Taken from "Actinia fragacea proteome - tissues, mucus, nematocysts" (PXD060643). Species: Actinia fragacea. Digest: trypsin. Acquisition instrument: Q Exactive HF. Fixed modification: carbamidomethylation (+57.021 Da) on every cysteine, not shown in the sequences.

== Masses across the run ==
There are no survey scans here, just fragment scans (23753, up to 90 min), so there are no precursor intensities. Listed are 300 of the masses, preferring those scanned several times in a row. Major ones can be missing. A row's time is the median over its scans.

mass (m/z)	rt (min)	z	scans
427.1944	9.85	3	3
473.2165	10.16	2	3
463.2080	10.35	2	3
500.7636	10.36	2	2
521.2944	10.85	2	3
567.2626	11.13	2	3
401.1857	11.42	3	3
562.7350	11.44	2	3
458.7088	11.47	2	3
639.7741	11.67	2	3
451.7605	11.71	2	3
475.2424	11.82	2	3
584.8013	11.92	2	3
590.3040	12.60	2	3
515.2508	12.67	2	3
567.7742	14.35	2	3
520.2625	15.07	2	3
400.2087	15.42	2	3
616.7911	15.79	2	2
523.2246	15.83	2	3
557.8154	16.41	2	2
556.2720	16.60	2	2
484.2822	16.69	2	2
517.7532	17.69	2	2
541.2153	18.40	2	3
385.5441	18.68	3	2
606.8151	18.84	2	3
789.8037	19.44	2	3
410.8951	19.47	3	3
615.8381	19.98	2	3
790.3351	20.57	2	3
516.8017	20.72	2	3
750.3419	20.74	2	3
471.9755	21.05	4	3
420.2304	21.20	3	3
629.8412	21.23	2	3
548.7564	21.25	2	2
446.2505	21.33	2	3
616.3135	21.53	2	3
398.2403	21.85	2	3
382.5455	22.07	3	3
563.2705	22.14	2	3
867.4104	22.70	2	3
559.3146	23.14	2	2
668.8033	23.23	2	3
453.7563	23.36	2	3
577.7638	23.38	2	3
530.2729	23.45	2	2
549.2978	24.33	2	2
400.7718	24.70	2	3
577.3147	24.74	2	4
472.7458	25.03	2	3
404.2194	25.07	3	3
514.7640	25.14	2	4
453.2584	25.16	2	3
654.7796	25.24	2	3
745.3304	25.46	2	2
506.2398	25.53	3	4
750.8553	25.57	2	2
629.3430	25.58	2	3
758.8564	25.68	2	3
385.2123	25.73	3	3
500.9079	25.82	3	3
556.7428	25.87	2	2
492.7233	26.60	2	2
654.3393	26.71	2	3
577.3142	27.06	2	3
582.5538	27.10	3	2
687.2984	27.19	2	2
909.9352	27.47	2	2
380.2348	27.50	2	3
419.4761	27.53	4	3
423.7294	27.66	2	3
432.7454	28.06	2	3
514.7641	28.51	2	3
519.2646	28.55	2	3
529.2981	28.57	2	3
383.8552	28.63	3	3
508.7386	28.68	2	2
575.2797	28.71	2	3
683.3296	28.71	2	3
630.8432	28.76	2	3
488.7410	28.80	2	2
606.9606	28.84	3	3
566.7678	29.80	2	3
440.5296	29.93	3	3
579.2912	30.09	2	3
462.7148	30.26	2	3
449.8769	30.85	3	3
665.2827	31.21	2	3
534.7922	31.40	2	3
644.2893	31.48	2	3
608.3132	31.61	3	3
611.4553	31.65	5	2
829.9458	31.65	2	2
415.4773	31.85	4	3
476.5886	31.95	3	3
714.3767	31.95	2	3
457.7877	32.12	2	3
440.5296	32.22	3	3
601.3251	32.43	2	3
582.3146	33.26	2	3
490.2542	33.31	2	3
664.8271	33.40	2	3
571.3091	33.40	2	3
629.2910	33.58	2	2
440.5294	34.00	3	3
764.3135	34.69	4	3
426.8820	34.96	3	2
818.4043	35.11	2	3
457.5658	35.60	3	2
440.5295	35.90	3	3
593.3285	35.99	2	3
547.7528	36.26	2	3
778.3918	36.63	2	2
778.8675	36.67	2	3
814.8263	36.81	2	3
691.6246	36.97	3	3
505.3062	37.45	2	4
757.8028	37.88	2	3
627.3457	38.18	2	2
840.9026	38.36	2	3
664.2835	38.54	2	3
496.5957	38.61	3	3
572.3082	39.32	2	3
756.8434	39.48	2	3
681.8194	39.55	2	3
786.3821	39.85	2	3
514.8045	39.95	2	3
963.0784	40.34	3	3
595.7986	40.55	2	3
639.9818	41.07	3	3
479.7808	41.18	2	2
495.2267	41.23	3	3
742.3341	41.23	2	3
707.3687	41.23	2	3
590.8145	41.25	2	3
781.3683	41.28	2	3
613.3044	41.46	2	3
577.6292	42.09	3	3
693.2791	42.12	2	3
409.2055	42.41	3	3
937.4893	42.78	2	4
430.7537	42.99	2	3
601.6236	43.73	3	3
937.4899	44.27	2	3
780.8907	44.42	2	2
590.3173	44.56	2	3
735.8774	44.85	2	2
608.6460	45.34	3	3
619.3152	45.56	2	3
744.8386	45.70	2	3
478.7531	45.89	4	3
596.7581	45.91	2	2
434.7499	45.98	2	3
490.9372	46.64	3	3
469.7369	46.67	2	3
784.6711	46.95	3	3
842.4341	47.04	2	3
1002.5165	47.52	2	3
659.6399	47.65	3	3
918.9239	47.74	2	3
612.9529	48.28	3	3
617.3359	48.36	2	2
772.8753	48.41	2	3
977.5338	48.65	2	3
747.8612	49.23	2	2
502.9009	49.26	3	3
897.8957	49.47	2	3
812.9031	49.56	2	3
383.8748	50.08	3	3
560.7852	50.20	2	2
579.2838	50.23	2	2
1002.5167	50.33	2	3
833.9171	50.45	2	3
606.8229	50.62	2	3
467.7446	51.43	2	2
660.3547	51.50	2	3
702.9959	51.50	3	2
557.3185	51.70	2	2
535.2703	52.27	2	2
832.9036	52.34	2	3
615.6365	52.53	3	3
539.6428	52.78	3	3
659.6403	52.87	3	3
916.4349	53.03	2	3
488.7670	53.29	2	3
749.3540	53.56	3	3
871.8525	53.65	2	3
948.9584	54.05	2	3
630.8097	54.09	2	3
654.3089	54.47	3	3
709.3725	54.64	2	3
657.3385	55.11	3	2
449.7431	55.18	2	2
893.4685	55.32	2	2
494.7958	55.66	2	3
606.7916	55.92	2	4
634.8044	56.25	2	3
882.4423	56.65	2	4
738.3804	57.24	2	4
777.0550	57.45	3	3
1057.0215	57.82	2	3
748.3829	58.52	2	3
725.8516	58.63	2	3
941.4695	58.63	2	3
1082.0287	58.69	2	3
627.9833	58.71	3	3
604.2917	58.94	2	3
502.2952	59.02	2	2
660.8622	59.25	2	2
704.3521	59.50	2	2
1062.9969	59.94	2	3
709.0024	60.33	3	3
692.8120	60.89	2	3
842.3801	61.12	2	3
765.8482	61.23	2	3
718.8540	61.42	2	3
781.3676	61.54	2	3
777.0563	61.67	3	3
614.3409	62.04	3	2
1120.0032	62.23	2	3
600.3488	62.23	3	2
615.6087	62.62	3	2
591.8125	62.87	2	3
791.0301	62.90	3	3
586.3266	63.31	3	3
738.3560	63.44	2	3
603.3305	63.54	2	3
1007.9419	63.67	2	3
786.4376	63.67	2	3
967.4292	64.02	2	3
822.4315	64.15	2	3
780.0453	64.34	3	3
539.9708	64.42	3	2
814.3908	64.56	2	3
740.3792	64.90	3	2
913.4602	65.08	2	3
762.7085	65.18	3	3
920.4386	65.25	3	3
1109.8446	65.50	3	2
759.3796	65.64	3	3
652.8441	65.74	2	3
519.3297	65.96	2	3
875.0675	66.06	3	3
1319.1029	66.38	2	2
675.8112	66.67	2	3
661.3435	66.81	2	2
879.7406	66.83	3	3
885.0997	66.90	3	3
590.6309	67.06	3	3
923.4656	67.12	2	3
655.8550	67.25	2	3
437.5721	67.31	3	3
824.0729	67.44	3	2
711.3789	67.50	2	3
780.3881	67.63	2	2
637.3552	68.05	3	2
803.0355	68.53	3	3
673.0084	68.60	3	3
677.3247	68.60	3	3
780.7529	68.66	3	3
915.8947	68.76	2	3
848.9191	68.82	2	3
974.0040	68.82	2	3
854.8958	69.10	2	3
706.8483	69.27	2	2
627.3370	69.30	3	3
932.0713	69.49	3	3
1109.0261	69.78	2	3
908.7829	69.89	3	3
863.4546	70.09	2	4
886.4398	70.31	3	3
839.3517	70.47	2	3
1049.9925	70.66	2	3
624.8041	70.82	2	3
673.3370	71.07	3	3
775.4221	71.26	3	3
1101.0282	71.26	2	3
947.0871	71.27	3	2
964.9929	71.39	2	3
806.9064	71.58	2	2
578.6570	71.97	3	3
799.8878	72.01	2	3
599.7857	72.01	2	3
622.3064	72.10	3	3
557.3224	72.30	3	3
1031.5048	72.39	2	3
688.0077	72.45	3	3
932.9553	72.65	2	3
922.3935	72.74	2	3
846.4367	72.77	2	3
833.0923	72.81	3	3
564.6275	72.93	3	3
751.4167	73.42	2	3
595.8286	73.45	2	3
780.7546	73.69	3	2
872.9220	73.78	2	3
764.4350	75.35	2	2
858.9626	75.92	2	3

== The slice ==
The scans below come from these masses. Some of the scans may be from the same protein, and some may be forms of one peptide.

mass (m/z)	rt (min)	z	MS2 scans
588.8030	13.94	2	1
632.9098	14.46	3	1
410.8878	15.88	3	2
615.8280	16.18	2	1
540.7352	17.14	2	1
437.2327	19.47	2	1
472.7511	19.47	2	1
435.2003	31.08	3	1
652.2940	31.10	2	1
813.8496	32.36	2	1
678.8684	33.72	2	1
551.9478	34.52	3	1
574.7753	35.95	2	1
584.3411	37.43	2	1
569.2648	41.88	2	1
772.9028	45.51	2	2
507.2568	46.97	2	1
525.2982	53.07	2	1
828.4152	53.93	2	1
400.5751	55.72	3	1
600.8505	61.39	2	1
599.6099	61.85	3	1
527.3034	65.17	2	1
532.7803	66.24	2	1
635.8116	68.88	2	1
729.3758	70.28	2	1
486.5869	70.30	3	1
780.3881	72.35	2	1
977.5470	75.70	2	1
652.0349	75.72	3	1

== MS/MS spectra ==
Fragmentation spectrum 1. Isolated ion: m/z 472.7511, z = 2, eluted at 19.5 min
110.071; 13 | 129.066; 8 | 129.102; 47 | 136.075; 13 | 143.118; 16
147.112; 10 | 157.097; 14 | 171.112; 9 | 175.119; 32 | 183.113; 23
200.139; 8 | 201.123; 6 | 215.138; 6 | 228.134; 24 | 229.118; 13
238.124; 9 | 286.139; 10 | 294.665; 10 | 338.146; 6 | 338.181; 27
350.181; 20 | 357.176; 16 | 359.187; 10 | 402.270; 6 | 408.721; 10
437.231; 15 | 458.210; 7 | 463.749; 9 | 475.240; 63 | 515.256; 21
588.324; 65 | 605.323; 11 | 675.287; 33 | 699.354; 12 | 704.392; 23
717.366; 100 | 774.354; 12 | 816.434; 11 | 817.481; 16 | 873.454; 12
Call: AGVEIHYR
P(correct): 99%
Alternatives: none close
Source protein: Uncharacterized protein LOC116292849 (LOC116292849, A0A6P8HTP1, Actinia tenebrosa)
Peak identities: y1 at 175.119, y2 at 338.181, y3 at 475.240, y4 at 588.324, y4^2 at 294.665, y5 at 717.366, y5^2 at 359.187, y6 at 816.434, y6^2 at 408.721, y7 at 873.454, y7^2 at 437.231, b2 at 129.066, b3 at 228.134, b4 at 357.176, y3-NH3 at 458.210, y5-H2O at 699.354, y5-H2O^2 at 350.181, a3 at 200.139, prec-H2O^2 at 463.749, internal GV-CO at 129.102, internal GV at 157.097, internal VE-CO at 201.123, internal VE at 229.118, internal GVE at 286.139, Imm-H at 110.071, Imm-Y at 136.075

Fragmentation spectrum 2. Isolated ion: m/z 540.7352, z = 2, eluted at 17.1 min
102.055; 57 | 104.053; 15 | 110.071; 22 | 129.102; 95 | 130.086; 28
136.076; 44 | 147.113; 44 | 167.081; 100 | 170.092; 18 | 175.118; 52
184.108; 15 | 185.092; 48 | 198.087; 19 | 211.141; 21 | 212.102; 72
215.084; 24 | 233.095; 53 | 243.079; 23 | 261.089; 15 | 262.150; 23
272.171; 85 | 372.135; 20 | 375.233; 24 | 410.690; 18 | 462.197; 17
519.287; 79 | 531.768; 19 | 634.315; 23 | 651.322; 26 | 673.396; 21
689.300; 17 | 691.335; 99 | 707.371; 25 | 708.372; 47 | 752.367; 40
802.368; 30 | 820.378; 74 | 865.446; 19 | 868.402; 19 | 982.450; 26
Call: EMEGDGSLSR
P(correct): 99%
Alternatives: none close
Source protein: Proteoglycan 4-like (LOC116300608, A0A6P8IF71, Actinia tenebrosa)
Peak identities: y1 at 175.118, y2 at 262.150, y3 at 375.233, y5 at 519.287, y6 at 634.315, y7 at 691.335, y8 at 820.378, y8^2 at 410.690, b2 at 261.089, y8-H2O at 802.368, b2-H2O at 243.079, a1 at 102.055, a2 at 233.095, Imm-M at 104.053

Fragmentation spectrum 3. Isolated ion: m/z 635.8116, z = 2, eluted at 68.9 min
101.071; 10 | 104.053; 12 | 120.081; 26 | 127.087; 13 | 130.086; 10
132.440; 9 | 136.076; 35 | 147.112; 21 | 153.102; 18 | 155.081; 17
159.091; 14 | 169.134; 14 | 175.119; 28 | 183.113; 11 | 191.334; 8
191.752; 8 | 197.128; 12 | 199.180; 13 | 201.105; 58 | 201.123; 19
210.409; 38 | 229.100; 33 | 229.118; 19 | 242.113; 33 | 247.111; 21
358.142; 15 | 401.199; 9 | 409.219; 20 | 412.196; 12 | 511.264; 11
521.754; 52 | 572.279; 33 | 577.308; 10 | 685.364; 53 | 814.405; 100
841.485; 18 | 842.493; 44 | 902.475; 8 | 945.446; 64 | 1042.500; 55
Call: LDPMELYSFR
P(correct): 99%
Alternatives: none close
Source protein: Alpha-mannosidase (LOC116299384, A0A6P8I7D4, Actinia tenebrosa)
Peak identities: y1 at 175.119, y3 at 409.219, y4 at 572.279, y5 at 685.364, y6 at 814.405, y7 at 945.446, y8 at 1042.500, y8^2 at 521.754, b2 at 229.118, a2 at 201.123, internal PM-CO at 201.105, internal PM at 229.100, internal PME at 358.142, Imm-M at 104.053, Imm-F at 120.081, Imm-Y at 136.076

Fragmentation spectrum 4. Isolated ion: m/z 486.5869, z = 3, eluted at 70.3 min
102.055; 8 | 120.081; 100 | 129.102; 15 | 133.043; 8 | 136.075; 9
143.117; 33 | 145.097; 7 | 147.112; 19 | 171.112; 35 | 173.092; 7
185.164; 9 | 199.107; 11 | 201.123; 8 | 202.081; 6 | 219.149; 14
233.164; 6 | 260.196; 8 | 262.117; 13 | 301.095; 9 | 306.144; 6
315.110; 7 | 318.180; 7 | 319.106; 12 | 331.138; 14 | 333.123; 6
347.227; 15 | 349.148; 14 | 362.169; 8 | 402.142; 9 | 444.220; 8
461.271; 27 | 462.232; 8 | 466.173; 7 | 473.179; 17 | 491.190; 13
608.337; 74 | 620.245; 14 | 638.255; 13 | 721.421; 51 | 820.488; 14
Call: ATCSAFVIFNSLK
P(correct): 99%
Alternatives: none close
Source protein: CSC1-like protein ERD4 (LOC116293718, A0A6P8HWT3, Actinia tenebrosa)
Peak identities: y1 at 147.112, y2 at 260.196, y3 at 347.227, y4 at 461.271, y5 at 608.337, y6 at 721.421, y7 at 820.488, b2 at 173.092, b3 at 333.123, b5 at 491.190, b6 at 638.255, y1-H2O at 129.102, b3-H2O at 315.110, b4-H2O at 402.142, b5-H2O at 473.179, b6-H2O at 620.245, a2 at 145.097, internal SL at 201.123, internal NS at 202.081, internal FN at 262.117, internal CSA-H2O at 301.095, internal SAF at 306.144, internal AFV at 318.180, internal CSA at 319.106, internal FNS-H2O at 331.138, internal FNS at 349.148, internal IFNS at 462.232, internal CSAF at 466.173, Imm-F at 120.081, Imm-C(cam) at 133.043

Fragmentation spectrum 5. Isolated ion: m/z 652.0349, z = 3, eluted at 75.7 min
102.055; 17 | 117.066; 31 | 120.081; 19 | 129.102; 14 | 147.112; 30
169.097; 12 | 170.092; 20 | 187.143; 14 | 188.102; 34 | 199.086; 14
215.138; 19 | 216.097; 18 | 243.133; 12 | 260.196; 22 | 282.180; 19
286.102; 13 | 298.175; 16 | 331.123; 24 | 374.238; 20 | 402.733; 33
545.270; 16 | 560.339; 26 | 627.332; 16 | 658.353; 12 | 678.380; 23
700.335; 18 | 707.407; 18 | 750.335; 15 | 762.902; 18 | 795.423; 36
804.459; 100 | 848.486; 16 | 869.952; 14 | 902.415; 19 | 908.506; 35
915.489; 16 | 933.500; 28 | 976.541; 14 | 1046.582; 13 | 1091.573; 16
Call: ITDPLSPALIEPFSVNIK
P(correct): 99%
Alternatives: none close
Source protein: Uncharacterized protein LOC116296055 (LOC116296055, A0A6P8HU03, Actinia tenebrosa)
Peak identities: y1 at 147.112, y2 at 260.196, y3 at 374.238, y5 at 560.339, y6 at 707.407, y7 at 804.459, y7^2 at 402.733, y8 at 933.500, y9 at 1046.582, b2 at 215.138, b6 at 627.332, b8 at 795.423, b9 at 908.506, y1-H2O at 129.102, y8-H2O at 915.489, a2 at 187.143, internal PA at 169.097, internal IE at 243.133, internal PAL at 282.180, internal PLS at 298.175, internal PFSVN at 545.270, internal PFSVNI at 658.353, Imm-E at 102.055, Imm-F at 120.081

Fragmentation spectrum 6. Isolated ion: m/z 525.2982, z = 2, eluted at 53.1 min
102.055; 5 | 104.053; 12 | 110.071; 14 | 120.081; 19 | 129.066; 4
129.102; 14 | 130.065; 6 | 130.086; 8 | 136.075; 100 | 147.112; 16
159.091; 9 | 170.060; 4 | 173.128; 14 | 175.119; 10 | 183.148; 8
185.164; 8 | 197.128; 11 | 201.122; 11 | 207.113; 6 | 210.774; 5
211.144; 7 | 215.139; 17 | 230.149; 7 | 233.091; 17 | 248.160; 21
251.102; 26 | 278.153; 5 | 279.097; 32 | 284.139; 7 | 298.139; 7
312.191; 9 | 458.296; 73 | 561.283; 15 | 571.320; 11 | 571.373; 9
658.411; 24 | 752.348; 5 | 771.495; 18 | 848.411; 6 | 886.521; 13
Call: YDLSIPITK
P(correct): 99%
Alternatives: none close
Source protein: D-2-hydroxyglutarate dehydrogenase, mitochondrial (LOC116291277, A0A6P8HD11, Actinia tenebrosa)
Peak identities: y1 at 147.112, y2 at 248.160, y4 at 458.296, y5 at 571.373, y6 at 658.411, y7 at 771.495, y8 at 886.521, b2 at 279.097, y1-H2O at 129.102, y1-NH3 at 130.086, y2-H2O at 230.149, a2 at 251.102, internal LS-CO at 173.128, internal IP-CO at 183.148, internal IT-H2O at 197.128, internal LS at 201.122, internal IP at 211.144, internal IT at 215.139, internal PIT at 312.191, Imm-Y at 136.075

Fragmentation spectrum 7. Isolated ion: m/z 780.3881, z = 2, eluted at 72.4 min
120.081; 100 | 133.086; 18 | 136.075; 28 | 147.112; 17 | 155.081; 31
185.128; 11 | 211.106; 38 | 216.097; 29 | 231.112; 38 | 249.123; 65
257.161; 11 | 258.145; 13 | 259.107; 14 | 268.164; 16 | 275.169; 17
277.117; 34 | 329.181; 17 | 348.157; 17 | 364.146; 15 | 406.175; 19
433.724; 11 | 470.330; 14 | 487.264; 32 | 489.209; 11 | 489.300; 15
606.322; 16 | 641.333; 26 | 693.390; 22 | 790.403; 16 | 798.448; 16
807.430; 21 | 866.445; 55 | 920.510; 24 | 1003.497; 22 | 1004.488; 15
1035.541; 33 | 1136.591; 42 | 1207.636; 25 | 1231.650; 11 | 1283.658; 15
Call: EFFTDLNGFTIQK
P(correct): 99%
Alternatives: none close
Source protein: Alpha-mannosidase (LOC116299384, A0A6P8I7D4, Actinia tenebrosa)
Peak identities: y1 at 147.112, y2 at 275.169, y4 at 489.300, y6 at 693.390, y7 at 807.430, y8 at 920.510, y9 at 1035.541, y10 at 1136.591, y11 at 1283.658, b2 at 277.117, y2-H2O at 257.161, y2-NH3 at 258.145, y7-NH3 at 790.403, b2-H2O at 259.107, b3-H2O at 406.175, a2 at 249.123, internal FTD at 364.146, Imm-F at 120.081

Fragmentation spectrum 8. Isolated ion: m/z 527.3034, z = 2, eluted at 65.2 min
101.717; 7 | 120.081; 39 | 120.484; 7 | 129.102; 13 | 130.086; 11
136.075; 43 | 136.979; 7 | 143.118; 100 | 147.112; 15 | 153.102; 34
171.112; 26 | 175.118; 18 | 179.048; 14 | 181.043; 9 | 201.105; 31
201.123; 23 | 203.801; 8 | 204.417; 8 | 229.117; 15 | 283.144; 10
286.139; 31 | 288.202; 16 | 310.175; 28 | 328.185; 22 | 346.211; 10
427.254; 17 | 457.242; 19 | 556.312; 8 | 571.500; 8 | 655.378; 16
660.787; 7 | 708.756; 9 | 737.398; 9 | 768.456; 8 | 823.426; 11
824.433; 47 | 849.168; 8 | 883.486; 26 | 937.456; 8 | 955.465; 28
Call: GLDIVVFYK
P(correct): 99%
Alternatives: none close
Source protein: Uncharacterized protein LOC116296055 (LOC116296055, A0A6P8HU03, Actinia tenebrosa)
Peak identities: y1 at 147.112, y2 at 310.175, y3 at 457.242, y4 at 556.312, y5 at 655.378, y6 at 768.456, y7 at 883.486, b2 at 171.112, b3 at 286.139, y1-H2O at 129.102, y1-NH3 at 130.086, b2-H2O at 153.102, a2 at 143.118, internal LD-CO at 201.123, internal LD at 229.117, internal DIV at 328.185, internal VVF at 346.211, internal DIVV at 427.254, Imm-F at 120.081, Imm-Y at 136.075

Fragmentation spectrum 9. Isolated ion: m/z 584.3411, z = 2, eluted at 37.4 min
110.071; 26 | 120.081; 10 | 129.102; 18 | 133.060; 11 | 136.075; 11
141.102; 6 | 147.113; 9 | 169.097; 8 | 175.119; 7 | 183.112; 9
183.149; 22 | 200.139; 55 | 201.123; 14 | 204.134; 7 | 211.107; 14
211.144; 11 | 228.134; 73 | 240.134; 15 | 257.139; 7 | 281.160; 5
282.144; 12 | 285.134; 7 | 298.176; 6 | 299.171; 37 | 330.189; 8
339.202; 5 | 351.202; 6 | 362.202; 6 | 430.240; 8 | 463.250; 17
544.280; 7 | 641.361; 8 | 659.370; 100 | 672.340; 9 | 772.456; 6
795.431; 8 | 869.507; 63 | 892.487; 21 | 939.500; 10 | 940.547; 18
Call: NLAGKIPTEPK
P(correct): 30%
Alternatives: none close
Source protein: Frizzled-9-like (LOC116305302, A0A6P8IVM9, Actinia tenebrosa), if the peptide is right
Peak identities: y1 at 147.113, y8 at 869.507, y9 at 940.547, b2 at 228.134, b3 at 299.171, y1-H2O at 129.102, b2-NH3 at 211.107, b3-H2O at 281.160, b3-NH3 at 282.144, b7-NH3^2 at 339.202, a2 at 200.139, internal IP-CO at 183.149, internal IP at 211.144
Probably mixed in: DIGPIQNPTGR/2 at m/z 584.31, with y1 at 175.119, y4 at 430.240, y5 at 544.280, y6 at 672.340, y9 at 939.500

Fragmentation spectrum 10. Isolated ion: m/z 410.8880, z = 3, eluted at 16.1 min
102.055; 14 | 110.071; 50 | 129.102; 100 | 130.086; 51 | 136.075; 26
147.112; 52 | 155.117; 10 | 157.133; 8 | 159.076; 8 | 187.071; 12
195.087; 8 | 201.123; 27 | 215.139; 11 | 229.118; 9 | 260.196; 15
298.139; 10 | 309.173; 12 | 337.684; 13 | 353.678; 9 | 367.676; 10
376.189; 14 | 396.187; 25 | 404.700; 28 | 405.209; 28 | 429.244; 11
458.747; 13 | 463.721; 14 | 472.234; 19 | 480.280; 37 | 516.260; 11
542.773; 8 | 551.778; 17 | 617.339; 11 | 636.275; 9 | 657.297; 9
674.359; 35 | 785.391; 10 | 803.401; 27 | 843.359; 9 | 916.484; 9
Call: KADLEGHGYLK
P(correct): 99%
Alternatives: none close
Source protein: Uncharacterized protein LOC116292849 (LOC116292849, A0A6P8HTP1, Actinia tenebrosa)
Peak identities: y1 at 147.112, y2 at 260.196, y4 at 480.280, y5 at 617.339, y5^2 at 309.173, y6 at 674.359, y6^2 at 337.684, y7 at 803.401, y8 at 916.484, y8^2 at 458.747, y9^2 at 516.260, y10^2 at 551.778, b7^2 at 376.189, b8^2 at 404.700, b10^2 at 542.773, y1-H2O at 129.102, y1-NH3 at 130.086, y7-H2O at 785.391, b3-NH3 at 298.139, b7-NH3^2 at 367.676, b8-NH3^2 at 396.187, prec-NH3^3 at 405.209, internal AD-CO at 159.076, internal AD at 187.071, internal GH at 195.087, internal DL-CO at 201.123, internal DL at 229.118, Imm-E at 102.055, Imm-H at 110.071, Imm-Y at 136.075

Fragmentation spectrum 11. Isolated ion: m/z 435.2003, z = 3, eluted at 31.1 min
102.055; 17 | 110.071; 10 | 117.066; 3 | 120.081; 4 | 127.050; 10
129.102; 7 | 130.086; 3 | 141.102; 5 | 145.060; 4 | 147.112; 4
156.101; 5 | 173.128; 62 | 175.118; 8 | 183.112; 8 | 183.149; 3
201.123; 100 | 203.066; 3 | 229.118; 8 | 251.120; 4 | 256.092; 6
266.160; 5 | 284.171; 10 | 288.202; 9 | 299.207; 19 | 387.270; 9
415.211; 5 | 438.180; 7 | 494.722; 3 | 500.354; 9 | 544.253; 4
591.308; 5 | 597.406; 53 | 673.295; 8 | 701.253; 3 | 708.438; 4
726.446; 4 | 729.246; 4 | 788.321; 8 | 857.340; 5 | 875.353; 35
Call: DLSLSDEEMHK
P(correct): 99%
Alternatives: none close
Source protein: Uncharacterized protein LOC116292849 (LOC116292849, A0A6P8HTP1, Actinia tenebrosa)
Peak identities: y1 at 147.112, y2 at 284.171, y3 at 415.211, y4 at 544.253, y5 at 673.295, y6 at 788.321, y7 at 875.353, y7^2 at 438.180, y8^2 at 494.722, b2 at 229.118, y1-H2O at 129.102, y1-NH3 at 130.086, y2-H2O at 266.160, y7-H2O at 857.340, a2 at 201.123, internal SD at 203.066, Imm-E at 102.055, Imm-H at 110.071

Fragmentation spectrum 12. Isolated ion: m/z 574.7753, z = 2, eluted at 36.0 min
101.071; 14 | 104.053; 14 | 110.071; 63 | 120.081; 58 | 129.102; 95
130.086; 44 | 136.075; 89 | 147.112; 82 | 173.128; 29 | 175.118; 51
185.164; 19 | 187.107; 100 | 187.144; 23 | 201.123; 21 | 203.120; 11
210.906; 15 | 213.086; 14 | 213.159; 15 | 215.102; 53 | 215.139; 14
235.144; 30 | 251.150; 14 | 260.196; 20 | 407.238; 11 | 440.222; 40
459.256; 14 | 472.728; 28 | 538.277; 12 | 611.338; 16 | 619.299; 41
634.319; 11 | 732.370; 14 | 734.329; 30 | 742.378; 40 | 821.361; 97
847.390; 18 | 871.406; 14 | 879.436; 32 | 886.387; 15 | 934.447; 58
Call: unidentified

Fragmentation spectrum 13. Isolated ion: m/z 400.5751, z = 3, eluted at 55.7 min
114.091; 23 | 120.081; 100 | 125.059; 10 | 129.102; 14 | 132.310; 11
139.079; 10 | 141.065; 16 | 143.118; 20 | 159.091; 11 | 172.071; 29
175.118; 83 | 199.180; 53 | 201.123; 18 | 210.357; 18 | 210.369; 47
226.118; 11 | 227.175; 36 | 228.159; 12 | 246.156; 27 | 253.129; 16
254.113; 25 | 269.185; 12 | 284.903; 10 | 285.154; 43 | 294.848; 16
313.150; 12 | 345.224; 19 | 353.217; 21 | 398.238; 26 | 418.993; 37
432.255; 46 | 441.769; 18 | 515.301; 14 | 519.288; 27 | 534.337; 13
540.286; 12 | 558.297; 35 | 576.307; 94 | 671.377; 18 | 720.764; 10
Call: LLNGLLGSSVAR
P(correct): 99%
Alternatives: none close
Source protein: Uncharacterized protein LOC116292849 (LOC116292849, A0A6P8HTP1, Actinia tenebrosa)
Peak identities: y1 at 175.118, y2 at 246.156, y3 at 345.224, y4 at 432.255, y5 at 519.288, y6 at 576.307, b2 at 227.175, b4 at 398.238, y6-H2O at 558.297, y7-H2O at 671.377, a2 at 199.180, internal NG at 172.071, internal LNG at 285.154

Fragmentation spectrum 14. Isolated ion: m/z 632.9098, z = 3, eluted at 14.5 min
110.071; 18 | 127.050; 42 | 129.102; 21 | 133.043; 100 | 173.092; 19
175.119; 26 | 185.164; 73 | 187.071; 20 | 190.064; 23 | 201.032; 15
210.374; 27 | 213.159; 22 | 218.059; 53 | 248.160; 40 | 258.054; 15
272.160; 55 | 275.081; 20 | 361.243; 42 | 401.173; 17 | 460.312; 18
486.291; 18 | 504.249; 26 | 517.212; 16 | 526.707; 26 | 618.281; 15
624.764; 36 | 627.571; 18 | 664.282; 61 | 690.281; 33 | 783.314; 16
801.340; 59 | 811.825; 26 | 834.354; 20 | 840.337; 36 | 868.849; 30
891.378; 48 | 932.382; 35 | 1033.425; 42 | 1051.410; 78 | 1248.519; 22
Call: CGGGGEMSQTMHCTNNR
P(correct): 99%
Alternatives: none close
Source protein: Uncharacterized protein LOC116296055 (LOC116296055, A0A6P8HU03, Actinia tenebrosa)
Peak identities: y1 at 175.119, y4 at 504.249, y5 at 664.282, y6 at 801.340, y6^2 at 401.173, y7 at 932.382, y8 at 1033.425, y8^2 at 517.212, y10 at 1248.519, y10^2 at 624.764, y11^2 at 690.281, y13^2 at 783.314, y14^2 at 811.825, y15^2 at 840.337, y16^2 at 868.849, b2 at 218.059, b3 at 275.081, a1 at 133.043, a2 at 190.064, internal GE at 187.071, Imm-H at 110.071

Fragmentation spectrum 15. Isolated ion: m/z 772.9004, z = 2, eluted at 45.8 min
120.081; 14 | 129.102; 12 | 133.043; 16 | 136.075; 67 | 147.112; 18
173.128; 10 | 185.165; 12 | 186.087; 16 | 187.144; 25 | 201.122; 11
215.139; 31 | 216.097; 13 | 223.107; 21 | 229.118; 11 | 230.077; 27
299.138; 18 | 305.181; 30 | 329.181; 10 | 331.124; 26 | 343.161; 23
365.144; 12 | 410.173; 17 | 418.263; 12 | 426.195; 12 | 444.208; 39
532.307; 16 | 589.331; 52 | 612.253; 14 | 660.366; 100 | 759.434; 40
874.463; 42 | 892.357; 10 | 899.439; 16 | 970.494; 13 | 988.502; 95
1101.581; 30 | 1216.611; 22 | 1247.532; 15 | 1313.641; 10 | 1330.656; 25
Call: LTNDLNDVAGNLGTK
P(correct): 99%
Alternatives: none close
Source protein: Unconventional myosin-XVIIIa-like (LOC116286766, A0A6P8H9N8, Actinia tenebrosa)
Peak identities: y1 at 147.112, y3 at 305.181, y4 at 418.263, y5 at 532.307, y6 at 589.331, y7 at 660.366, y8 at 759.434, y9 at 874.463, y10 at 988.502, y11 at 1101.581, y12 at 1216.611, y13 at 1330.656, b2 at 215.139, b3 at 329.181, b4 at 444.208, y1-H2O at 129.102, y10-H2O at 970.494, y13-NH3 at 1313.641, b4-H2O at 426.195, a2 at 187.144, internal DL-CO at 201.122, internal TN at 216.097, internal DL at 229.118, internal ND at 230.077, internal TND at 331.124, internal NDL at 343.161

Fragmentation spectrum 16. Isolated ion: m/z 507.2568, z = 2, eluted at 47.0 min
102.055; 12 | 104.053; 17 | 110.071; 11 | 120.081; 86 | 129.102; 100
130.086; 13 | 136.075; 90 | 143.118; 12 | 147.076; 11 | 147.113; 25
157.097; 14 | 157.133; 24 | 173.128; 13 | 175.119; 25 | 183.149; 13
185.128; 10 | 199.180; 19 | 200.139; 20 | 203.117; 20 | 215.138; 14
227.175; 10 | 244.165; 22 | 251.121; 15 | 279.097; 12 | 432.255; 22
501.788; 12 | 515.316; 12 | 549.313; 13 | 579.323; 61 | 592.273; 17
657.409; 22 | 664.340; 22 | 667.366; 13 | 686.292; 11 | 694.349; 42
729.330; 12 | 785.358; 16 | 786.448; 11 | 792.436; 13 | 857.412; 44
Call: GVYDFGSIR
P(correct): 99%
Alternatives: none close
Source protein: Ubiquitin-conjugating enzyme E2 Z (LOC116303559, A0A6P8IPK8, Actinia tenebrosa)
Peak identities: y1 at 175.119, y4 at 432.255, y5 at 579.323, y6 at 694.349, y7 at 857.412, b2 at 157.097, a2 at 129.102, internal YD at 279.097, Imm-F at 120.081, Imm-Y at 136.075

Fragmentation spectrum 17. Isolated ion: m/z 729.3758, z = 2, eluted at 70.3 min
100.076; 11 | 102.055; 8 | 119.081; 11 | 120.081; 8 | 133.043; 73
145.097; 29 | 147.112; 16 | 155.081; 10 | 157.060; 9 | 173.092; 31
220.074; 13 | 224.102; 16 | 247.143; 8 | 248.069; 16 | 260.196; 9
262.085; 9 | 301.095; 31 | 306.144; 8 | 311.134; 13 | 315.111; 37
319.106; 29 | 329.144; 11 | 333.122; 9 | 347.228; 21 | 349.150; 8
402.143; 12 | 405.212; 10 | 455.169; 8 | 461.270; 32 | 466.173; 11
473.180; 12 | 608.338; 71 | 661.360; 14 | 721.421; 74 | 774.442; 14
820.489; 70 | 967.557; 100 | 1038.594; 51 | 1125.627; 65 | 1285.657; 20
Same neutral mass as scan 4, at another charge and at about the same time. Shared peaks include scan 4's b3, y1, y2, y3, y4, y5, y6 and y7.
Call: ATCSAFVIFNSLK
P(correct): 99%
Alternatives: none close
Source protein: CSC1-like protein ERD4 (LOC116293718, A0A6P8HWT3, Actinia tenebrosa)
Peak identities: y1 at 147.112, y2 at 260.196, y3 at 347.228, y4 at 461.270, y5 at 608.338, y6 at 721.421, y7 at 820.489, y8 at 967.557, y9 at 1038.594, y10 at 1125.627, y11 at 1285.657, b2 at 173.092, b3 at 333.122, b2-H2O at 155.081, b3-H2O at 315.111, b4-H2O at 402.143, b5-H2O at 473.180, a2 at 145.097, internal CS-CO at 220.074, internal FV at 247.143, internal CS at 248.069, internal TC at 262.085, internal CSA-H2O at 301.095, internal SAF at 306.144, internal CSA at 319.106, internal FNS at 349.150, internal SAFV at 405.212, internal CSAF at 466.173, Imm-F at 120.081, Imm-C(cam) at 133.043

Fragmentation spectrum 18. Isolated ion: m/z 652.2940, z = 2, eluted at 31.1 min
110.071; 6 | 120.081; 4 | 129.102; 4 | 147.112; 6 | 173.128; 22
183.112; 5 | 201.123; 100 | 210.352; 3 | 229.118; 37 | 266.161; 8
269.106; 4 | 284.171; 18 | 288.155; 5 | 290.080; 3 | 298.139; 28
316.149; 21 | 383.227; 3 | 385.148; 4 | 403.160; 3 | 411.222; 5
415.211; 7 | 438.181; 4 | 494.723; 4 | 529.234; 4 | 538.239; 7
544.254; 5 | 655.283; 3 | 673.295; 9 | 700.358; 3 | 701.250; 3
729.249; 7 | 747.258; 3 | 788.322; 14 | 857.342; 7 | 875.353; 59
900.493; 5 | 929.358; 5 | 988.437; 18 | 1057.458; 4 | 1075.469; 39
The same neutral mass as scan 11, in a different charge state and at about the same time. Recurring here: scan 11's y2, y3, y4, y5, y6, y7, y7^2 and y8^2.
Call: DLSLSDEEMHK
P(correct): 99%
Alternatives: none close
Source protein: Uncharacterized protein LOC116292849 (LOC116292849, A0A6P8HTP1, Actinia tenebrosa)
Peak identities: y1 at 147.112, y2 at 284.171, y3 at 415.211, y4 at 544.254, y5 at 673.295, y6 at 788.322, y7 at 875.353, y7^2 at 438.181, y8 at 988.437, y8^2 at 494.723, y9 at 1075.469, y9^2 at 538.239, b2 at 229.118, b3 at 316.149, y1-H2O at 129.102, y2-H2O at 266.161, y5-H2O at 655.283, y7-H2O at 857.342, y9-H2O at 1057.458, y9-H2O^2 at 529.234, b3-H2O at 298.139, b4-H2O at 411.222, a2 at 201.123, a3 at 288.155, internal MH at 269.106, Imm-H at 110.071

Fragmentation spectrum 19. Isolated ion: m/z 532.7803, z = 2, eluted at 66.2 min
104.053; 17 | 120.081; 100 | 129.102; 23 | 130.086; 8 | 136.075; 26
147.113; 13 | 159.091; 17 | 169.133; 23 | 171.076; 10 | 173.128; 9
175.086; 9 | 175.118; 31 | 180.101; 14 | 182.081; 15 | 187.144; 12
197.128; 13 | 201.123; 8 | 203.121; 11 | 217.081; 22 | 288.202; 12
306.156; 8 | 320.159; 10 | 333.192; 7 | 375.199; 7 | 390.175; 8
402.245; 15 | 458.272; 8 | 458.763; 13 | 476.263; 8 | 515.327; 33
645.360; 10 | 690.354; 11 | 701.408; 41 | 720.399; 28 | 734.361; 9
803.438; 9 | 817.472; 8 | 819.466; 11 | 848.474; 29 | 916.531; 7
Call: TDFWLNLR
P(correct): 99%
Alternatives: none close
Source protein: Ubiquitin-like protein 4A (LOC116297779, A0A6P8HZY1, Actinia tenebrosa)
Peak identities: y1 at 175.118, y2 at 288.202, y3 at 402.245, y4 at 515.327, y5 at 701.408, y6 at 848.474, b2 at 217.081, Imm-F at 120.081, Imm-W at 159.091

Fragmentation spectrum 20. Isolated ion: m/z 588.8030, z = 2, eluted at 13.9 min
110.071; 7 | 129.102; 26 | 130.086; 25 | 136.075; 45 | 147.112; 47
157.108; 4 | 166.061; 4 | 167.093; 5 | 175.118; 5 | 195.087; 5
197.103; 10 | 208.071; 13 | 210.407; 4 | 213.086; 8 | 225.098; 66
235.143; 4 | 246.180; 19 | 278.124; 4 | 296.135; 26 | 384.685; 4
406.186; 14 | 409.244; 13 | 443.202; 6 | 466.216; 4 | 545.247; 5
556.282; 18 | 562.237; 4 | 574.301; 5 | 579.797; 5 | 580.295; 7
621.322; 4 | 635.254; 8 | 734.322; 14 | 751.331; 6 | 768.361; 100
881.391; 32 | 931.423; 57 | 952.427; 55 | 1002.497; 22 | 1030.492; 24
Call: RPGSSAPDYVK
P(correct): 90%
Alternatives: none close
Source protein: Uncharacterized protein LOC116292849 (LOC116292849, A0A6P8HTP1, Actinia tenebrosa)
Peak identities: y1 at 147.112, y2 at 246.180, y3 at 409.244, y5 at 621.322, b6 at 556.282, b8 at 768.361, b8^2 at 384.685, b9 at 931.423, b9^2 at 466.216, b10 at 1030.492, y1-H2O at 129.102, y1-NH3 at 130.086, b8-NH3 at 751.331, a10 at 1002.497, prec-H2O^2 at 579.797, prec-NH3^2 at 580.295, internal PD at 213.086, Imm-Y at 136.075

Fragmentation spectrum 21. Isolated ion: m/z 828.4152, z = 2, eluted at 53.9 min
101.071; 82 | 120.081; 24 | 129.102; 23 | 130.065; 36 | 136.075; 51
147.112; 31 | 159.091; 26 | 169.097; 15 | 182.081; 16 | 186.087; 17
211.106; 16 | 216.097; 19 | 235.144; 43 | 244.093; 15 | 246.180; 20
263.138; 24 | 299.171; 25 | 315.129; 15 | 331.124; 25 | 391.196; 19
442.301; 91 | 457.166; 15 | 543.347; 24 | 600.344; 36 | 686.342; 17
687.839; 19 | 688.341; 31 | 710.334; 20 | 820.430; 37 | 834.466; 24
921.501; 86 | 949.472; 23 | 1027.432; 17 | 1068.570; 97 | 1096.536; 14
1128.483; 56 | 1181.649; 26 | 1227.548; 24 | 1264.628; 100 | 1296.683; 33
Call: not identified
Seems to contain ions of: YVQPAFEGYPTLNR/2 at m/z 827.91, with b2 at 263.138, b3 at 391.196, y5 at 600.344, y7 at 820.430, y8 at 949.472, y9 at 1096.536, y11 at 1264.628

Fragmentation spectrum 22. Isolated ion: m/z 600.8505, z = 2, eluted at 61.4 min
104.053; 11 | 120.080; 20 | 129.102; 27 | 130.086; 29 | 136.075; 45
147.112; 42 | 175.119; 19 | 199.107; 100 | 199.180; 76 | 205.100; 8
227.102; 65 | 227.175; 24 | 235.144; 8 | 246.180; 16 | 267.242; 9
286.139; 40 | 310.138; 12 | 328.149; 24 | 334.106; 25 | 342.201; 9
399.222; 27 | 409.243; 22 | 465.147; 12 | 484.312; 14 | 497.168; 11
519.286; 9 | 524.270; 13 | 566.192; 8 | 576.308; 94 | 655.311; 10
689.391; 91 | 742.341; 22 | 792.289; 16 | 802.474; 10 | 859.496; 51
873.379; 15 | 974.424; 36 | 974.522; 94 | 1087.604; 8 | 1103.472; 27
Compared with scan 13, the neutral mass is about 0.98 Da heavier. Shared peaks include that scan's b2, y1, y5 and y6. Shifted by that mass: scan 13's b4 to 399.222.
Call: LLN[Deamidated]GLLGSSVAR
P(correct): 99%
Alternatives: none close
Source protein: Uncharacterized protein LOC116292849 (LOC116292849, A0A6P8HTP1, Actinia tenebrosa)
Peak identities: y1 at 175.119, y5 at 519.286, y6 at 576.308, y7 at 689.391, y8 at 802.474, y9 at 859.496, y10 at 974.522, y11 at 1087.604, b2 at 227.175, b3 at 342.201, b4 at 399.222, a2 at 199.180, internal LN[Deamidated]G at 286.139

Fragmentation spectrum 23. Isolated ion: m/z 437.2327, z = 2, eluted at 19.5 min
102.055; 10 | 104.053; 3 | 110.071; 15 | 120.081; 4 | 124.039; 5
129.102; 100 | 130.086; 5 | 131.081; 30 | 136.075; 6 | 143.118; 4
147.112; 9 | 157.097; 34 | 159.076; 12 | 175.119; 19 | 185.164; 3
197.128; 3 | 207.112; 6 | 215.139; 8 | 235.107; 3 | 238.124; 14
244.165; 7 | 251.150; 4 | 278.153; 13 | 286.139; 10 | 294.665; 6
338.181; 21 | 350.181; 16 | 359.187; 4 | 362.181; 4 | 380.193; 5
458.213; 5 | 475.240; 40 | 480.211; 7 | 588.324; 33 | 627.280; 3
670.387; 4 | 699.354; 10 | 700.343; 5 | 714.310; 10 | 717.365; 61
Compared with scan 1, the neutral mass is about 71.04 Da lighter. Shared peaks include that scan's y1, y2, y3, y4, y4^2, y5 and y5^2. Shifted by that mass: scan 1's b3 to 157.097 (b2 here), b4 to 286.139 (b3 here).
Call: GVEIHYR
P(correct): 98%
Alternatives: none close
Source protein: Uncharacterized protein LOC116292849 (LOC116292849, A0A6P8HTP1, Actinia tenebrosa)
Peak identities: y1 at 175.119, y2 at 338.181, y3 at 475.240, y4 at 588.324, y4^2 at 294.665, y5 at 717.365, y5^2 at 359.187, b2 at 157.097, b3 at 286.139, y3-NH3 at 458.213, y5-NH3 at 700.343, a2 at 129.102, internal IH at 251.150, internal EIH-H2O at 362.181, internal EIH at 380.193, Imm-E at 102.055, Imm-H at 110.071, Imm-Y at 136.075

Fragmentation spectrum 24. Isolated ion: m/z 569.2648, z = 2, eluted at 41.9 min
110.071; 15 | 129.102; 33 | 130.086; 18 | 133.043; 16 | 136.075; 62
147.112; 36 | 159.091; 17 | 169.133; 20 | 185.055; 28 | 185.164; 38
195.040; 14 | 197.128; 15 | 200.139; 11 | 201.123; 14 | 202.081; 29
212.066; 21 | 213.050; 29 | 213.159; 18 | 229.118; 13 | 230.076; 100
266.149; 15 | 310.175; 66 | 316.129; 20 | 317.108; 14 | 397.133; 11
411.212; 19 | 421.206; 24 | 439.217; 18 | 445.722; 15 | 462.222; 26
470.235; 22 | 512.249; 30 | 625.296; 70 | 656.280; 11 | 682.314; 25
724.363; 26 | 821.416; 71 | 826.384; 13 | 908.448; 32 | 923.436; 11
Call: DNSPVWEYK
P(correct): 99%
Alternatives: none close
Source protein: Uncharacterized protein LOC116302750 isoform X1 (LOC116302750, A0A6P8IME6, Actinia tenebrosa)
Peak identities: y1 at 147.112, y2 at 310.175, y3 at 439.217, y4 at 625.296, y5 at 724.363, y6 at 821.416, y6^2 at 411.212, y7 at 908.448, b2 at 230.076, b3 at 317.108, y1-H2O at 129.102, y1-NH3 at 130.086, y3-H2O at 421.206, y7-H2O^2 at 445.722, b2-H2O at 212.066, b2-NH3 at 213.050, b4-NH3 at 397.133, a2 at 202.081, internal PV-CO at 169.133, internal PV at 197.128, internal WE at 316.129, internal SPVW at 470.235, internal PVWE at 512.249, Imm-Y at 136.075, Imm-W at 159.091

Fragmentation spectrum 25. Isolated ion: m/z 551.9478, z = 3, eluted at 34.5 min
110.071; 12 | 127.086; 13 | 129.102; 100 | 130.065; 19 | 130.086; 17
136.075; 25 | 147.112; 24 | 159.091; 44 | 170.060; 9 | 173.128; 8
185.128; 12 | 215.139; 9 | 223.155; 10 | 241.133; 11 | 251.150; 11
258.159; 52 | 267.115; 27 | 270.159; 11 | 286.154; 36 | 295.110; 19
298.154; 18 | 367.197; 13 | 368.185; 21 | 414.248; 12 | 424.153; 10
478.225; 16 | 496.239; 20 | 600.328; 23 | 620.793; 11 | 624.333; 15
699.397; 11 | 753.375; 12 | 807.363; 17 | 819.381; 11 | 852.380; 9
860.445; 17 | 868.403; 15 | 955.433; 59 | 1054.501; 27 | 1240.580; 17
Call: VASGVSVVPPTCTHDK
P(correct): 90%
Alternatives: none close
Source protein: Uncharacterized protein LOC116306618 (LOC116306618, A0A6P8IYI2, Actinia tenebrosa)
Peak identities: y1 at 147.112, y8 at 955.433, y8^2 at 478.225, y9 at 1054.501, y11 at 1240.580, y11^2 at 620.793, b7 at 600.328, b8 at 699.397, y1-H2O at 129.102, y1-NH3 at 130.086, Imm-H at 110.071

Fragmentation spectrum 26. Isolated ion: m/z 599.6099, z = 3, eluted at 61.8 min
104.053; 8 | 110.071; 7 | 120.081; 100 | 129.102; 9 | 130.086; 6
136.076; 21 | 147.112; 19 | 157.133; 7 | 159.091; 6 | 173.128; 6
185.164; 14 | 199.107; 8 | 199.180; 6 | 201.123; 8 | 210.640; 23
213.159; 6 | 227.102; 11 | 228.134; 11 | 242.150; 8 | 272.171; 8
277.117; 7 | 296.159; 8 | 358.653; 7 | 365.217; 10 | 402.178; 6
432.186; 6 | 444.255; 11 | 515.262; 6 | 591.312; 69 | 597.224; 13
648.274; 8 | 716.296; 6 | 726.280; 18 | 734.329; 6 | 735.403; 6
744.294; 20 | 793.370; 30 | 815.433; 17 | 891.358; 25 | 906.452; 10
Call: DQHDTFFLSDPEFAK
P(correct): 99%
Alternatives: none close
Source protein: phenylalanine--tRNA ligase (LOC116287962, A0A6P8HDA5, Actinia tenebrosa)
Peak identities: y1 at 147.112, y3 at 365.217, y5 at 591.312, y5^2 at 296.159, y7 at 793.370, y8 at 906.452, b5 at 597.224, b6 at 744.294, b7 at 891.358, y1-H2O at 129.102, y1-NH3 at 130.086, y2-NH3 at 201.123, b6-H2O at 726.280, a6 at 716.296, internal PE-CO at 199.107, internal PE at 227.102, internal EF at 277.117, Imm-H at 110.071, Imm-F at 120.081

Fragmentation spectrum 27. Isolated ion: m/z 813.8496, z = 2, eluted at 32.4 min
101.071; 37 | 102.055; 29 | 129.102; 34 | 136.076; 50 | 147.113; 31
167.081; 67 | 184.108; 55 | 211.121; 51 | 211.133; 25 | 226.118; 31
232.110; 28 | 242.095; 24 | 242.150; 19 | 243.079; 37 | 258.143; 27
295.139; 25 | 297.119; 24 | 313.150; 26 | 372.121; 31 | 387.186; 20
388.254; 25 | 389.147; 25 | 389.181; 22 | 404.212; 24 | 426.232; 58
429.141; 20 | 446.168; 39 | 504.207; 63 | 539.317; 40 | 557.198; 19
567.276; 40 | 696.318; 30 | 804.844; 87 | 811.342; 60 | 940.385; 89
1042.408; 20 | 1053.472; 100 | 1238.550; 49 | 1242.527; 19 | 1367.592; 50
Call: QMEGQLEDEYQEK
P(correct): 99%
Alternatives: none close
Source protein: Unconventional myosin-XVIIIa-like (LOC116286766, A0A6P8H9N8, Actinia tenebrosa)
Peak identities: y1 at 147.113, y3 at 404.212, y4 at 567.276, y5 at 696.318, y6 at 811.342, y7 at 940.385, y8 at 1053.472, y10 at 1238.550, y11 at 1367.592, b3 at 389.147, b4 at 446.168, y1-H2O at 129.102, y2-H2O at 258.143, y3-NH3 at 387.186, b2-H2O at 242.095, b2-NH3 at 243.079, b3-NH3 at 372.121, b4-NH3 at 429.141, b5-NH3 at 557.198, b9-H2O at 1042.408, a1 at 101.071, a2 at 232.110, prec-H2O^2 at 804.844, internal QL at 242.150, Imm-E at 102.055, Imm-Y at 136.076

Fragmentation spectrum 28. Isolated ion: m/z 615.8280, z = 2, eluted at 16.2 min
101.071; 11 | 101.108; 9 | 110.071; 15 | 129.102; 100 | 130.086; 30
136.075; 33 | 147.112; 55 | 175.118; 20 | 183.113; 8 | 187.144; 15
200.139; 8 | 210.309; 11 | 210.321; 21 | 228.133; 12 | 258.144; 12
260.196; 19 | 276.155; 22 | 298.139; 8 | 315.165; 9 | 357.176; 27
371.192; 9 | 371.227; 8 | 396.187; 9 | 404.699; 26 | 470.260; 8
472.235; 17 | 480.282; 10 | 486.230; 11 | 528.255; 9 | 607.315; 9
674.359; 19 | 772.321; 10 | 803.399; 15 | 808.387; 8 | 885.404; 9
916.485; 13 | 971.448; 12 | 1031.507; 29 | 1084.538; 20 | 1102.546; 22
Same neutral mass as scan 10, at another charge and at about the same time. The peaks in common include scan 10's b8^2, y1, y2, y4, y6, y7 and y8.
Call: KADLEGHGYLK
P(correct): 99%
Alternatives: none close
Source protein: Uncharacterized protein LOC116292849 (LOC116292849, A0A6P8HTP1, Actinia tenebrosa)
Peak identities: y1 at 147.112, y2 at 260.196, y4 at 480.282, y6 at 674.359, y7 at 803.399, y8 at 916.485, y9 at 1031.507, y10 at 1102.546, b2 at 200.139, b3 at 315.165, b8 at 808.387, b8^2 at 404.699, b9 at 971.448, b9^2 at 486.230, b10 at 1084.538, y1-H2O at 129.102, y1-NH3 at 130.086, b2-NH3 at 183.113, b3-NH3 at 298.139, b8-NH3^2 at 396.187, a1 at 101.108, prec-NH3^2 at 607.315, Imm-H at 110.071, Imm-Y at 136.075

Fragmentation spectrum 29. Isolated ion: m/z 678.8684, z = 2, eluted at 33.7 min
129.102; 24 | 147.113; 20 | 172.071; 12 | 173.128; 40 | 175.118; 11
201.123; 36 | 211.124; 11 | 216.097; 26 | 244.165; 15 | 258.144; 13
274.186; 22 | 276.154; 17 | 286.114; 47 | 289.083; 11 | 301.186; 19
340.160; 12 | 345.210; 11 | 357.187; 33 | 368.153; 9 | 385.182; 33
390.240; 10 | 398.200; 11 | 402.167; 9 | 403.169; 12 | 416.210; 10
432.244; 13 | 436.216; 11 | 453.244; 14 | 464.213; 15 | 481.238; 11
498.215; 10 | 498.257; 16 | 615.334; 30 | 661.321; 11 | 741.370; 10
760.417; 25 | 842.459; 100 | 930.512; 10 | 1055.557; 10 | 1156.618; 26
Call: TVTNVPLAESPTK
P(correct): 90%
Alternatives: none close
Source protein: Muscle M-line assembly protein unc-89-like (LOC116305184, A0A6P8IYK7, Actinia tenebrosa)
Peak identities: y1 at 147.113, y3 at 345.210, y4 at 432.244, y8 at 842.459, y10 at 1055.557, y11 at 1156.618, b2 at 201.123, b4 at 416.210, y1-H2O at 129.102, b4-H2O at 398.200, b5-NH3 at 498.257, a2 at 173.128

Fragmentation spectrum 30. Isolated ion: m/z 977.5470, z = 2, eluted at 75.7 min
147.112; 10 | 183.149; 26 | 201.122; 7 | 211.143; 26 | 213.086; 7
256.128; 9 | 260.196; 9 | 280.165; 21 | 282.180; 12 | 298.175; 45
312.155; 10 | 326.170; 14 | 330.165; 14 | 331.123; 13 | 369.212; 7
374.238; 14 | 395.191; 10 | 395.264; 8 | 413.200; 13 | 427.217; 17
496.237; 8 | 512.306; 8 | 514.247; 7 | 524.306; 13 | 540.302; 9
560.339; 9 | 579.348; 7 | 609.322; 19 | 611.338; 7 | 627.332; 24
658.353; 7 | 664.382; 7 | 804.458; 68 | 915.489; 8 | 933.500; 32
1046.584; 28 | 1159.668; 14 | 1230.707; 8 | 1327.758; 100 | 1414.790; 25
Same neutral mass as scan 5, in a different charge state and at about the same time. The peaks in common include scan 5's b6, y1, y2, y3, y5, y7, y8 and y9.
Call: ITDPLSPALIEPFSVNIK
P(correct): 99%
Alternatives: none close
Source protein: Uncharacterized protein LOC116296055 (LOC116296055, A0A6P8HU03, Actinia tenebrosa)
Peak identities: y1 at 147.112, y2 at 260.196, y3 at 374.238, y5 at 560.339, y7 at 804.458, y8 at 933.500, y9 at 1046.584, y10 at 1159.668, y11 at 1230.707, y12 at 1327.758, y12^2 at 664.382, y13 at 1414.790, b3 at 330.165, b4 at 427.217, b5 at 540.302, b6 at 627.332, y8-H2O at 915.489, b3-H2O at 312.155, b6-H2O at 609.322, a5 at 512.306, internal PL-CO at 183.149, internal LS at 201.122, internal PL at 211.143, internal DP at 213.086, internal SPA at 256.128, internal PLS-H2O at 280.165, internal PAL at 282.180, internal PLS at 298.175, internal DPL at 326.170, internal LSPA at 369.212, internal PALI at 395.264, internal DPLS at 413.200, internal PALIE at 524.306, internal PLSPAL at 579.348, internal PFSVNI at 658.353

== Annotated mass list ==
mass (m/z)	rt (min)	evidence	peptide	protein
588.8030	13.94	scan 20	RPGSSAPDYVK	Uncharacterized protein LOC116292849 (A0A6P8HTP1)
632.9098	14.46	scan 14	CGGGGEMSQTMHCTNNR	Uncharacterized protein LOC116296055 (A0A6P8HU03)
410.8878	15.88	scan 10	KADLEGHGYLK	Uncharacterized protein LOC116292849 (A0A6P8HTP1)
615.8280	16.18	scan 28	KADLEGHGYLK	Uncharacterized protein LOC116292849 (A0A6P8HTP1)
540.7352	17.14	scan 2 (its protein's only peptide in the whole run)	EMEGDGSLSR	Proteoglycan 4-like (A0A6P8IF71) (rests on one peptide)
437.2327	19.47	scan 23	GVEIHYR	Uncharacterized protein LOC116292849 (A0A6P8HTP1)
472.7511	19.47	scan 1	AGVEIHYR	Uncharacterized protein LOC116292849 (A0A6P8HTP1)
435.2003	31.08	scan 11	DLSLSDEEMHK	Uncharacterized protein LOC116292849 (A0A6P8HTP1)
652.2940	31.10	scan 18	DLSLSDEEMHK	Uncharacterized protein LOC116292849 (A0A6P8HTP1)
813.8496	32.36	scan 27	QMEGQLEDEYQEK	Unconventional myosin-XVIIIa-like (A0A6P8H9N8)
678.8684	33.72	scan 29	TVTNVPLAESPTK	Muscle M-line assembly protein unc-89-like (A0A6P8IYK7)
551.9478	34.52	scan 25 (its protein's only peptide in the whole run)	VASGVSVVPPTCTHDK	Uncharacterized protein LOC116306618 (A0A6P8IYI2) (rests on one peptide)
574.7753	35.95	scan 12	unlabelled	-
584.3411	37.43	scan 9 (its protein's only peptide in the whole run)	NLAGKIPTEPK (only a guess)	Frizzled-9-like (A0A6P8IVM9), if the peptide is right (rests on one peptide)
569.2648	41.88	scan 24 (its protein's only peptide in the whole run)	DNSPVWEYK	Uncharacterized protein LOC116302750 isoform X1 (A0A6P8IME6) (rests on one peptide)
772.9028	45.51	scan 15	LTNDLNDVAGNLGTK	Unconventional myosin-XVIIIa-like (A0A6P8H9N8)
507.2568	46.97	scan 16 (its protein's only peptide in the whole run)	GVYDFGSIR	Ubiquitin-conjugating enzyme E2 Z (A0A6P8IPK8) (rests on one peptide)
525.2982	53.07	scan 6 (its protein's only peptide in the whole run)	YDLSIPITK	D-2-hydroxyglutarate dehydrogenase, mitochondrial (A0A6P8HD11) (rests on one peptide)
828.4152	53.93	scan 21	unlabelled	-
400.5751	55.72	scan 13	LLNGLLGSSVAR	Uncharacterized protein LOC116292849 (A0A6P8HTP1)
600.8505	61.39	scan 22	LLN[Deamidated]GLLGSSVAR	Uncharacterized protein LOC116292849 (A0A6P8HTP1)
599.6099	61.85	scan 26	DQHDTFFLSDPEFAK	phenylalanine--tRNA ligase (A0A6P8HDA5)
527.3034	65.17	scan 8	GLDIVVFYK	Uncharacterized protein LOC116296055 (A0A6P8HU03)
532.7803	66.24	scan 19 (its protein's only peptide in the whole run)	TDFWLNLR	Ubiquitin-like protein 4A (A0A6P8HZY1) (rests on one peptide)
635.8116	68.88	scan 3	LDPMELYSFR	Alpha-mannosidase (A0A6P8I7D4)
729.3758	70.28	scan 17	ATCSAFVIFNSLK	CSC1-like protein ERD4 (A0A6P8HWT3)
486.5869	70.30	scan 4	ATCSAFVIFNSLK	CSC1-like protein ERD4 (A0A6P8HWT3)
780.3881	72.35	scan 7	EFFTDLNGFTIQK	Alpha-mannosidase (A0A6P8I7D4)
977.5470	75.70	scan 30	ITDPLSPALIEPFSVNIK	Uncharacterized protein LOC116296055 (A0A6P8HU03)
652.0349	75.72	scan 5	ITDPLSPALIEPFSVNIK	Uncharacterized protein LOC116296055 (A0A6P8HU03)

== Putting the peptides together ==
- Scans 1, 10, 11, 13, 18, 20, 22, 23 and 28: 6 peptides of Uncharacterized protein LOC116292849 (LOC116292849, A0A6P8HTP1, Actinia tenebrosa). These scans cover residues 34-44, 48-58, 67-77, 100-111 and 130-137 of its 174 residues.
- Scans 3 and 7: 2 peptides of Alpha-mannosidase (LOC116299384, A0A6P8I7D4, Actinia tenebrosa). These scans cover residues 929-941 and 1169-1178 of its 1182 residues.
- Scans 5, 8, 14 and 30: 3 peptides of Uncharacterized protein LOC116296055 (LOC116296055, A0A6P8HU03, Actinia tenebrosa). These scans cover residues 20-37 and 53-78 of its 138 residues.
- Scans 15 and 27: 2 peptides of Unconventional myosin-XVIIIa-like (LOC116286766, A0A6P8H9N8, Actinia tenebrosa). These scans cover residues 1642-1656 and 1734-1746 of its 2206 residues.